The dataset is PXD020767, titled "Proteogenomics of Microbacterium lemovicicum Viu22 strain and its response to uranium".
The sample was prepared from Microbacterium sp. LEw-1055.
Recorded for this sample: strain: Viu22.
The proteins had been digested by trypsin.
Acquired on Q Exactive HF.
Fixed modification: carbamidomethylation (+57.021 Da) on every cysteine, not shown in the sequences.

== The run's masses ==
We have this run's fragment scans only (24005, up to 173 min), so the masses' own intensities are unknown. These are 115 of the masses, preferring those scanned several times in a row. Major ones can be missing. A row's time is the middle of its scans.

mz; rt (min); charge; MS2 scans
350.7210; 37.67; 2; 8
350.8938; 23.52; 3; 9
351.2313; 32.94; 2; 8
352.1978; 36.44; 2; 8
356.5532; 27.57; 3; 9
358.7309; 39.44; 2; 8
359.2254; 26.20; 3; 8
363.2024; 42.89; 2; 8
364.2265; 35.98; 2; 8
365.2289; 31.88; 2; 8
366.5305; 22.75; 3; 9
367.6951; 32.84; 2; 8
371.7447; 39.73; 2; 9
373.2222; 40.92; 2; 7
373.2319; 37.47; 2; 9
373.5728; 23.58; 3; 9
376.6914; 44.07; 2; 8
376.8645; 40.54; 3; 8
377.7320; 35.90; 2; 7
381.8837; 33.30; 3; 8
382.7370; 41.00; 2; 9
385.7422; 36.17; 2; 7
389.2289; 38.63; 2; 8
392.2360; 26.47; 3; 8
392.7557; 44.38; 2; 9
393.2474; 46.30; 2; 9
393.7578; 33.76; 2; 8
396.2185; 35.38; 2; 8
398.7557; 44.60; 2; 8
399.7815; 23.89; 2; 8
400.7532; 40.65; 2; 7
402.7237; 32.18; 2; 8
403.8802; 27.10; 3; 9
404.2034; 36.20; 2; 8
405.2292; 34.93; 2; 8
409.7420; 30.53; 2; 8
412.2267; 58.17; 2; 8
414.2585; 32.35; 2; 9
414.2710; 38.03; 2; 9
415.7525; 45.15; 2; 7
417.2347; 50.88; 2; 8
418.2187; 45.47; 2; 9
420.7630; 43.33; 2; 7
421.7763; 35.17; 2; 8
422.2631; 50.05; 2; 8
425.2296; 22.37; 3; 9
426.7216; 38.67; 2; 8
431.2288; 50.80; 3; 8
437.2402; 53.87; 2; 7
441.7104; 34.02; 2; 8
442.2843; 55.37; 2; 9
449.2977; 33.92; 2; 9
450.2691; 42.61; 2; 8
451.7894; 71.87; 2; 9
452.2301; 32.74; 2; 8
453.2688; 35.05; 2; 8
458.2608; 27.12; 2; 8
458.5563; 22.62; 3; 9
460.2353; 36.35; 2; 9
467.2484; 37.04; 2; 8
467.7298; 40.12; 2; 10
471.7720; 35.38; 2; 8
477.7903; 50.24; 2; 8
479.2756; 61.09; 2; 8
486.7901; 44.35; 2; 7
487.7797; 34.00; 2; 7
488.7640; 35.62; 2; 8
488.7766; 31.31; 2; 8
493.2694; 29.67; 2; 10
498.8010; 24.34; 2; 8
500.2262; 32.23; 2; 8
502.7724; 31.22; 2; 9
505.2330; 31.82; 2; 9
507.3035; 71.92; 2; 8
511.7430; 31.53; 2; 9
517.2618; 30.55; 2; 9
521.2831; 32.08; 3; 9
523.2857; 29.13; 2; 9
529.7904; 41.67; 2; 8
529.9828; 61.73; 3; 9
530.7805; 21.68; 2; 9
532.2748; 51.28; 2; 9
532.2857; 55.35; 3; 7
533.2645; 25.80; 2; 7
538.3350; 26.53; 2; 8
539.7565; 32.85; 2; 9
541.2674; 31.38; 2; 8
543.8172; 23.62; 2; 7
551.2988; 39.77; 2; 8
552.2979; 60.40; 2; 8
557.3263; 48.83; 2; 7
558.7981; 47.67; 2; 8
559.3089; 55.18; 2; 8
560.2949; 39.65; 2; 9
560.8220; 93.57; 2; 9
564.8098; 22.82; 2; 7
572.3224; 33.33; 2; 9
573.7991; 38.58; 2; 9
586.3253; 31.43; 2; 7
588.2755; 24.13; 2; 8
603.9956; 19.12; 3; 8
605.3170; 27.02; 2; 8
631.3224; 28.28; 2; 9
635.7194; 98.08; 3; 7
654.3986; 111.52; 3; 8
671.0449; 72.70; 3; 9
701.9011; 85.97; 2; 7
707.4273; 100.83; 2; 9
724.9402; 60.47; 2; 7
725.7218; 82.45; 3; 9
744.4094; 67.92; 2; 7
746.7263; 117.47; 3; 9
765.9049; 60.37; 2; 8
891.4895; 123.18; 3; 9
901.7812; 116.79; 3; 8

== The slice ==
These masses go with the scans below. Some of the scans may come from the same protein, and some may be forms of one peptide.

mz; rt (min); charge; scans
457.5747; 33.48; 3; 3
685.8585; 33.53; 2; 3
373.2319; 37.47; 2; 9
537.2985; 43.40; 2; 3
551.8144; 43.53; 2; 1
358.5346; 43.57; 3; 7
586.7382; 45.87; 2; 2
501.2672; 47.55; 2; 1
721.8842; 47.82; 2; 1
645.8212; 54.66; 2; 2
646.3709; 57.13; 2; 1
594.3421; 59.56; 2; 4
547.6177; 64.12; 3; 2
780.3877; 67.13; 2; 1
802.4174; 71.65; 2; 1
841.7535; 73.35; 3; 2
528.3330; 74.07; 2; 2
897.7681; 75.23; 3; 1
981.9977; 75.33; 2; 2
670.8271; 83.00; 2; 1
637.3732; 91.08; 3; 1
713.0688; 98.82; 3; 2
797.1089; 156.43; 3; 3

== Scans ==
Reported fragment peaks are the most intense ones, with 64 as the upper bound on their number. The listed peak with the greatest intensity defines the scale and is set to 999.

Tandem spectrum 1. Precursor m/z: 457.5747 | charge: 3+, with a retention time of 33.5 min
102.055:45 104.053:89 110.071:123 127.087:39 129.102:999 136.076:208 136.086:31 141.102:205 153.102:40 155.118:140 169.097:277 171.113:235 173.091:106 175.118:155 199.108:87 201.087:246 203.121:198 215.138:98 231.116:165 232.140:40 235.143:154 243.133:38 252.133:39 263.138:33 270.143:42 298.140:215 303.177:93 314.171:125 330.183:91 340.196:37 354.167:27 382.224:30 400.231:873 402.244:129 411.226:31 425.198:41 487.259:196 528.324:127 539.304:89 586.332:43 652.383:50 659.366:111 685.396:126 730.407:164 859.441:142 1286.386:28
Peaks accounted for:
- 175.118: y1+
- 232.140: y2+
- 303.177: y3+
- 400.231: y4+
- 528.324: y5+
- 659.366: y6+
- 330.183: y6++
- 730.407: y7+
- 859.441: y8+
- 199.108: b2+
- 270.143: b3+
- 252.133: b3-H2O+
- 171.113: a2+
- 298.140: internal PAE
- 314.171: internal AEI
- 411.226: internal PAEI
- 102.055: immonium E
- 104.053: immonium M
Best match: TPAEIEAMKPAGR
Estimated probability: 99%

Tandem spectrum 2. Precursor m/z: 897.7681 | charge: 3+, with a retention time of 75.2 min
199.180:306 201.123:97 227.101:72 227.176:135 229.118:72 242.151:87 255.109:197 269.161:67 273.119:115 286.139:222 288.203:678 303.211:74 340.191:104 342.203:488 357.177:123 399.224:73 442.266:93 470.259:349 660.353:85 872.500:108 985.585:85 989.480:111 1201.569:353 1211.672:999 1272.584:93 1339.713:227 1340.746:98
Peaks accounted for:
- 288.203: y2+
- 989.480: y9+
- 1201.569: y11+
- 273.119: b4+
- 255.109: b4-H2O+
Best match: AGGSISGNDGTLFNKAPDGSIDDVDLR
Estimated probability: 60%

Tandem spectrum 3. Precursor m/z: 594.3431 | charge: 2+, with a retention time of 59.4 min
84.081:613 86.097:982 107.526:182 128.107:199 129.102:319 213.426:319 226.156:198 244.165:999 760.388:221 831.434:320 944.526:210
Peaks accounted for:
- 244.165: y2+
- 760.388: b6+
- 831.434: b7+
- 944.526: b8+
- 129.102: y1-H2O+
- 226.156: y2-H2O+
- 84.081: immonium K-NH3
- 86.097: immonium L/I
Best match: RVEFIDAIPK
Estimated probability: 90%
Source protein: AMP-dependent synthetase (NS220_05155, A0A147EZD0, Microbacterium testaceum)

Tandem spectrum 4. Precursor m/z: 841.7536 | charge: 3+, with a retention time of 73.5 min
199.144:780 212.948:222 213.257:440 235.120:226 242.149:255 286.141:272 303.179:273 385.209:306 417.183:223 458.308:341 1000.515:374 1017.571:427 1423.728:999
Peaks accounted for:
- 458.308: y4+
- 1017.571: y9+
- 1423.728: y13+
- 199.144: b2+
- 385.209: b4+
- 235.120: internal HP
- 286.141: internal VGE
- 417.183: internal GEVM
Best match: VVGEVMGQYHPHGDAPIYDALVR
Estimated probability: 60%

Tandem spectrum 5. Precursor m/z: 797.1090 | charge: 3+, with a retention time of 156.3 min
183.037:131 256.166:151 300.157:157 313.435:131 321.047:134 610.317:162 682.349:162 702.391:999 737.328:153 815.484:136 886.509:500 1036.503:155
Peaks accounted for:
- 702.391: y8+
- 815.484: y9+
- 886.509: y10+
- 256.166: b3+
- 610.317: b7+
- 300.157: internal IAD
Best match: AALPEGAPDAVIADLVAIGSAVAAAR
Estimated probability: 60%

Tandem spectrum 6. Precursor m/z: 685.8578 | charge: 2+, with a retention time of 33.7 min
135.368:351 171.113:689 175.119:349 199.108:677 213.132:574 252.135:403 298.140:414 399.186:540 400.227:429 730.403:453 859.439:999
Same neutral mass as scan 1, in a different charge state and at about the same time. Recurring here: that scan's b2+, y1+, y4+, y7+ and y8+.
Peaks accounted for:
- 175.119: y1+
- 400.227: y4+
- 730.403: y7+
- 859.439: y8+
- 199.108: b2+
- 399.186: b4+
- 252.135: b3-H2O+
- 171.113: a2+
- 298.140: internal PAE
Best match: TPAEIEAMKPAGR
Estimated probability: 99%

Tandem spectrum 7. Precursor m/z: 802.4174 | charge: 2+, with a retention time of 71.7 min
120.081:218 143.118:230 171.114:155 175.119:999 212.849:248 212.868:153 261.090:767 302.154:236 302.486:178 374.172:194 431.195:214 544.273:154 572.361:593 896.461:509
Peaks accounted for:
- 175.119: y1+
- 572.361: y5+
- 171.114: b2+
- 302.154: b3+
- 431.195: b4+
- 544.273: b5+
- 896.461: y8-NH3+
- 143.118: a2+
- 261.090: internal ME
- 374.172: internal MEL
- 120.081: immonium F
Best match: AVMELFPEDAGLRR
Estimated probability: 90%

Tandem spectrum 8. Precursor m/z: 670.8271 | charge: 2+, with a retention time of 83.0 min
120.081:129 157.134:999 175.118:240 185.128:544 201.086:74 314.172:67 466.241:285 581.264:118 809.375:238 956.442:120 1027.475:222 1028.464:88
Peaks accounted for:
- 175.118: y1+
- 466.241: y4+
- 581.264: y5+
- 809.375: y7+
- 956.442: y8+
- 1027.475: y9+
- 185.128: b2+
- 314.172: b3+
- 157.134: a2+
- 201.086: internal EA
- 120.081: immonium F
Best match: ALEAFLDDAYGR
Estimated probability: 99%

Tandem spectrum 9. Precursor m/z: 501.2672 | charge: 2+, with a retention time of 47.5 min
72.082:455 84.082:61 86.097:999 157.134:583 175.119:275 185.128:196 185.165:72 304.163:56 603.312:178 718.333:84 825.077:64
Peaks accounted for:
- 175.119: y1+
- 304.163: y2+
- 603.312: y5+
- 718.333: y6+
- 185.128: b2+
- 157.134: a2+
- 72.082: immonium V
- 86.097: immonium L/I
Best match: ALVDGLEER
Estimated probability: 99%

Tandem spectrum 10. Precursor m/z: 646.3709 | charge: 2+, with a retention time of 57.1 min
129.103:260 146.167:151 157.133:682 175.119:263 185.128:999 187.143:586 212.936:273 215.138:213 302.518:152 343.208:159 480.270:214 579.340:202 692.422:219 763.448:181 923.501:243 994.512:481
Peaks accounted for:
- 175.119: y1+
- 343.208: y3+
- 480.270: y4+
- 579.340: y5+
- 692.422: y6+
- 763.448: y7+
- 923.501: y8+
- 994.512: y9+
- 185.128: b2+
- 157.133: a2+
Best match: IALACALVHAPR
Estimated probability: 99%

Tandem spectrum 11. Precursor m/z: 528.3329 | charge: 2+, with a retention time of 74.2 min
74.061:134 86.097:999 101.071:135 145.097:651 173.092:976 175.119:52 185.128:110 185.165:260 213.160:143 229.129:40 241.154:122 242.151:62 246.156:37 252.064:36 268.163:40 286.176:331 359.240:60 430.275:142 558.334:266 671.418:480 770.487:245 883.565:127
Peaks accounted for:
- 246.156: y2+
- 359.240: y3+
- 430.275: y4+
- 558.334: y5+
- 671.418: y6+
- 770.487: y7+
- 883.565: y8+
- 173.092: b2+
- 286.176: b3+
- 229.129: y2-NH3+
- 268.163: b3-H2O+
- 74.061: a1+
- 145.097: a2+
- 185.128: internal AL
- 185.165: internal LV-CO
- 213.160: internal LV
- 242.151: internal LQ
- 86.097: immonium L/I
- 101.071: immonium Q
Best match: TALVLQALRA
Estimated probability: 99%

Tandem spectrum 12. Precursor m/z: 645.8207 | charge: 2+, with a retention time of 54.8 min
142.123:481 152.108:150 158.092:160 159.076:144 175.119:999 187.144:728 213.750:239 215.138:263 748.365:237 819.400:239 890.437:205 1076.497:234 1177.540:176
Peaks accounted for:
- 175.119: y1+
- 748.365: y6+
- 819.400: y7+
- 890.437: y8+
- 1076.497: y10+
- 1177.540: y11+
- 215.138: b2+
- 158.092: y1-NH3+
- 187.144: a2+
- 159.076: internal TG
Best match: ITGEAAMEVVDR
Estimated probability: 99%

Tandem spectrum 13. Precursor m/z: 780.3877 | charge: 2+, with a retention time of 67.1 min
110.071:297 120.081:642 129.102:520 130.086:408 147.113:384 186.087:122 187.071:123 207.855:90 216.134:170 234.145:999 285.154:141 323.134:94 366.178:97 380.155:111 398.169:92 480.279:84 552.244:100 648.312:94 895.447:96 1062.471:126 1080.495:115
Peaks accounted for:
- 147.113: y1+
- 234.145: y2+
- 480.279: y4+
- 187.071: b2+
- 1080.495: b11+
- 129.102: y1-H2O+
- 130.086: y1-NH3+
- 216.134: y2-H2O+
- 398.169: b5-H2O+
- 648.312: b7-H2O+
- 366.178: internal IHD
- 110.071: immonium H
- 120.081: immonium F
Best match: EGATGIHDIADFVSK
Estimated probability: 90%

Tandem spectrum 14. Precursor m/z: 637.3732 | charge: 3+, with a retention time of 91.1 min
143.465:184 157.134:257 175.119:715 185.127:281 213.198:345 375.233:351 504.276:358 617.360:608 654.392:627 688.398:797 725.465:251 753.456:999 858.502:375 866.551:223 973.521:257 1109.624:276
Peaks accounted for:
- 175.119: y1+
- 375.233: y3+
- 504.276: y4+
- 617.360: y5+
- 688.398: y6+
- 858.502: y8+
- 973.521: y9+
- 654.392: b6+
- 753.456: b7+
- 866.551: b8+
- 1109.624: b11+
- 725.465: a7+
- 157.134: internal LA-CO
- 185.127: internal LA
Best match: VIRDGIVLADGLAIESLR
Estimated probability: 99%

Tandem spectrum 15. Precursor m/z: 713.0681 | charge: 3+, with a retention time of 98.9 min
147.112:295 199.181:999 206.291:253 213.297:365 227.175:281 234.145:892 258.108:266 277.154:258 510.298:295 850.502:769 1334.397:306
Peaks accounted for:
- 147.112: y1+
- 234.145: y2+
- 510.298: y4+
- 850.502: y8+
- 227.175: b2+
- 199.181: a2+
- 258.108: internal QE
- 277.154: internal YI
Best match: LLQEYIDKNGIGGLLYLSK
Estimated probability: 90%

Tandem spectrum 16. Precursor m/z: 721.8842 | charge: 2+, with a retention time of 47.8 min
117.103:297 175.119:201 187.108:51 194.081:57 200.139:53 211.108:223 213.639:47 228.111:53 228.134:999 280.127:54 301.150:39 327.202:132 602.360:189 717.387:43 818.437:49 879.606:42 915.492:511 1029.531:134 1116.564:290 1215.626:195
Peaks accounted for:
- 175.119: y1+
- 602.360: y5+
- 717.387: y6+
- 818.437: y7+
- 915.492: y8+
- 1029.531: y9+
- 1116.564: y10+
- 1215.626: y11+
- 228.134: b2+
- 327.202: b3+
- 211.108: b2-NH3+
- 200.139: a2+
- 187.108: internal VS
- 301.150: internal VSN
Best match: VQVSNPTDTVNIR
Estimated probability: 99%

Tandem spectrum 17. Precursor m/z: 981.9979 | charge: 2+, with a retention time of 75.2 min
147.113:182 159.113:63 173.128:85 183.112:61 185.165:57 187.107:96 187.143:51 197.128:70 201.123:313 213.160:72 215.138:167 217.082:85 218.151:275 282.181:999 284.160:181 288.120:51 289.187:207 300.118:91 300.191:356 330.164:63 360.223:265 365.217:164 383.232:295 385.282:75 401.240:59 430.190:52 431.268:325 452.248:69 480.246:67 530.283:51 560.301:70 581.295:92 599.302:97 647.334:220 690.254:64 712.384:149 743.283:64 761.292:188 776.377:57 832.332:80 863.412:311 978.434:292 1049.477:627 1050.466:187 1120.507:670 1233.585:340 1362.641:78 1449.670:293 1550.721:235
Peaks accounted for:
- 147.113: y1+
- 218.151: y2+
- 289.187: y3+
- 360.223: y4+
- 560.301: y6+
- 647.334: y7+
- 776.377: y8+
- 863.412: y9+
- 978.434: y10+
- 1049.477: y11+
- 1120.507: y12+
- 1233.585: y13+
- 1362.641: y14+
- 1449.670: y15+
- 1550.721: y16+
- 201.123: b2+
- 300.191: b3+
- 183.112: b2-H2O+
- 282.181: b3-H2O+
- 712.384: b7-H2O+
- 173.128: a2+
- 159.113: internal SV-CO
- 185.165: internal VL-CO
- 187.107: internal SV
- 187.143: internal LT-CO
- 197.128: internal LT-H2O
- 213.160: internal VL
- 215.138: internal LT
- 217.082: internal SE
- 288.120: internal SEA
- 330.164: internal SEL
- 401.240: internal SVLT
Best match: LSVLTSELAADSESEAAAAK
Estimated probability: 99%

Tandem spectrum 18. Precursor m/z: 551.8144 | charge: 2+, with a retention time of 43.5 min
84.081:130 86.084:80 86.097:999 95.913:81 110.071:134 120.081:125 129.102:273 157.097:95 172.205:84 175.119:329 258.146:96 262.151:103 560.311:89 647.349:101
Peaks accounted for:
- 175.119: y1+
- 262.151: y2+
- 560.311: y5+
- 647.349: y6+
- 157.097: b2+
- 129.102: a2+
- 258.146: internal GLS
- 86.097: immonium L/I
Best match: VGLSVSAVQSR
Estimated probability: 99%
Source protein: Putative transcriptional regulatory protein (MTE01_14970, A0A4Y3QKA8, Microbacterium testaceum)

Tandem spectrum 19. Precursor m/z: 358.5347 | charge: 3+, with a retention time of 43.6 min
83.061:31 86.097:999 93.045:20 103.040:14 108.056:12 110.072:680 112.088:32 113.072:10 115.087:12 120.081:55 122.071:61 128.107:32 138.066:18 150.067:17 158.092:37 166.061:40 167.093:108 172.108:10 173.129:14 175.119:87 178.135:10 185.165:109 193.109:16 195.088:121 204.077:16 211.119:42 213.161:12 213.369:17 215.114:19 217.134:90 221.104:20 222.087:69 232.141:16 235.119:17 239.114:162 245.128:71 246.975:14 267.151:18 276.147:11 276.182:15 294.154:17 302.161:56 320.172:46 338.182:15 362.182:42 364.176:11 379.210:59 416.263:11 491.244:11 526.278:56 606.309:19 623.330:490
Peaks accounted for:
- 175.119: y1+
- 232.141: y2+
- 379.210: y3+
- 526.278: y4+
- 623.330: y5+
- 213.161: b2+
- 158.092: y1-NH3+
- 215.114: y2-NH3+
- 362.182: y3-NH3+
- 606.309: y5-NH3+
- 217.134: b4-H2O++
- 185.165: a2+
- 211.119: internal TH-CO
- 221.104: internal TH-H2O
- 235.119: internal HP
- 239.114: internal TH
- 245.128: internal PF
- 320.172: internal VTH-H2O
- 338.182: internal VTH
- 86.097: immonium L/I
- 110.072: immonium H
- 112.088: immonium R-NH3
- 120.081: immonium F
Best match: IVTHPFFGR
Estimated probability: 99%
Source protein: Elongation factor G (fusA, A0A4Y3QGD4, Microbacterium testaceum)

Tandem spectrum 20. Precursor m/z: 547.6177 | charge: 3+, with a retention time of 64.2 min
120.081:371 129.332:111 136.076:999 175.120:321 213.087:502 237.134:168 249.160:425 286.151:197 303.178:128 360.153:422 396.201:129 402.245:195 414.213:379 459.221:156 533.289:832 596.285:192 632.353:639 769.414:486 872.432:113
Peaks accounted for:
- 175.120: y1+
- 303.178: y3+
- 402.245: y4+
- 533.289: y5+
- 632.353: y6+
- 769.414: y7+
- 414.213: b3+
- 872.432: b7+
- 286.151: y3-NH3+
- 396.201: b3-H2O+
- 249.160: a2+
- 213.087: internal PD
- 237.134: internal VH
- 360.153: internal PDF
- 459.221: internal PDFV
- 596.285: internal PDFVH
- 120.081: immonium F
- 136.076: immonium Y
Best match: YIHPDFVHVMVAGR
Estimated probability: 99%

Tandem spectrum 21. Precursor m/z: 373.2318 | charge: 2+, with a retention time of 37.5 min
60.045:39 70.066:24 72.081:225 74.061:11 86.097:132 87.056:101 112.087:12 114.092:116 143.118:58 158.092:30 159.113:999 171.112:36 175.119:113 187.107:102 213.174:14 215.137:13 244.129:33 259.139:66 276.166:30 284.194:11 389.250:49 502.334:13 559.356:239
Peaks accounted for:
- 175.119: y1+
- 276.166: y2+
- 389.250: y3+
- 502.334: y4+
- 559.356: y5+
- 187.107: b2+
- 244.129: b3+
- 158.092: y1-NH3+
- 259.139: y2-NH3+
- 60.045: a1+
- 159.113: a2+
- 143.118: internal GL-CO
- 171.112: internal GL
- 215.137: internal LT
- 284.194: internal GLL
- 72.081: immonium V
- 74.061: immonium T
- 86.097: immonium L/I
- 112.087: immonium R-NH3
Best match: SVGLLTR
Estimated probability: 99%

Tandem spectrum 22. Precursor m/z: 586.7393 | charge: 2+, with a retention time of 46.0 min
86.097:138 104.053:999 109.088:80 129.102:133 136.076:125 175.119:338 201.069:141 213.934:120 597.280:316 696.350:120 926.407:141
Peaks accounted for:
- 175.119: y1+
- 597.280: y4+
- 696.350: y5+
- 926.407: y7+
- 104.053: immonium M
- 136.076: immonium Y
Best match: MDDDVYQMR
Estimated probability: 99%
Source protein: Isoleucine--tRNA ligase (ileS, A0A4Y4B5N8, Microbacterium maritypicum)

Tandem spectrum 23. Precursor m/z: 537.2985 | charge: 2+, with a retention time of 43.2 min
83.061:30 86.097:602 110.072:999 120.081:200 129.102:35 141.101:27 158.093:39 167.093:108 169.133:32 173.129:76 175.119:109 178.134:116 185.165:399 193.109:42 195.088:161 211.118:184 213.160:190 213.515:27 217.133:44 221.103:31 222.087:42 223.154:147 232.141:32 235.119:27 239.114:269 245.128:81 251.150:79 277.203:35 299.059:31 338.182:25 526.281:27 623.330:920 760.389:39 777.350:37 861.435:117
Same neutral mass as scan 19, in a different charge state and at about the same time. Shared peaks include that scan's b2+, y1+, y2+, y4+ and y5+.
Peaks accounted for:
- 175.119: y1+
- 232.141: y2+
- 526.281: y4+
- 623.330: y5+
- 760.389: y6+
- 861.435: y7+
- 213.160: b2+
- 158.093: y1-NH3+
- 217.133: b4-H2O++
- 185.165: a2+
- 211.118: internal TH-CO
- 221.103: internal TH-H2O
- 235.119: internal HP
- 239.114: internal TH
- 245.128: internal PF
- 338.182: internal VTH
- 86.097: immonium L/I
- 110.072: immonium H
- 120.081: immonium F
Best match: IVTHPFFGR
Estimated probability: 99%
Source protein: Elongation factor G (fusA, A0A4Y3QGD4, Microbacterium testaceum)

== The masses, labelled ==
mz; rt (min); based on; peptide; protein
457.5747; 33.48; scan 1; TPAEIEAMKPAGR; -
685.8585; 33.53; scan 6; TPAEIEAMKPAGR; -
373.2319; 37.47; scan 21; SVGLLTR; -
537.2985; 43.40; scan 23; IVTHPFFGR; fusA
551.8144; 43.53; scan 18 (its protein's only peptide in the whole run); VGLSVSAVQSR; Putative transcriptional regulatory protein (A0A4Y3QKA8) (rests on one peptide)
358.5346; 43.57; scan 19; IVTHPFFGR; fusA
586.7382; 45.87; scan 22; MDDDVYQMR; ileS
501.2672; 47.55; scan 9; ALVDGLEER; -
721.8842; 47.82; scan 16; VQVSNPTDTVNIR; -
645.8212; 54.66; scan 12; ITGEAAMEVVDR; -
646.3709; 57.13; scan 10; IALACALVHAPR; -
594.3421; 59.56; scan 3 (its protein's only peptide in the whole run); RVEFIDAIPK; AMP-dependent synthetase (A0A147EZD0) (rests on one peptide)
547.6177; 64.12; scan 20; YIHPDFVHVMVAGR; -
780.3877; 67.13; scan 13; EGATGIHDIADFVSK; -
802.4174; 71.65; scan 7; AVMELFPEDAGLRR; -
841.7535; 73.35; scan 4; VVGEVMGQYHPHGDAPIYDALVR (uncertain); -
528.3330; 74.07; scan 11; TALVLQALRA; -
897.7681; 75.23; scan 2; AGGSISGNDGTLFNKAPDGSIDDVDLR (uncertain); -
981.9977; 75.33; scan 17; LSVLTSELAADSESEAAAAK; -
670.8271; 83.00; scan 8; ALEAFLDDAYGR; -
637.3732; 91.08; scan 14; VIRDGIVLADGLAIESLR; -
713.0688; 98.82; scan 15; LLQEYIDKNGIGGLLYLSK; -
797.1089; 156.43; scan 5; AALPEGAPDAVIADLVAIGSAVAAAR (uncertain); -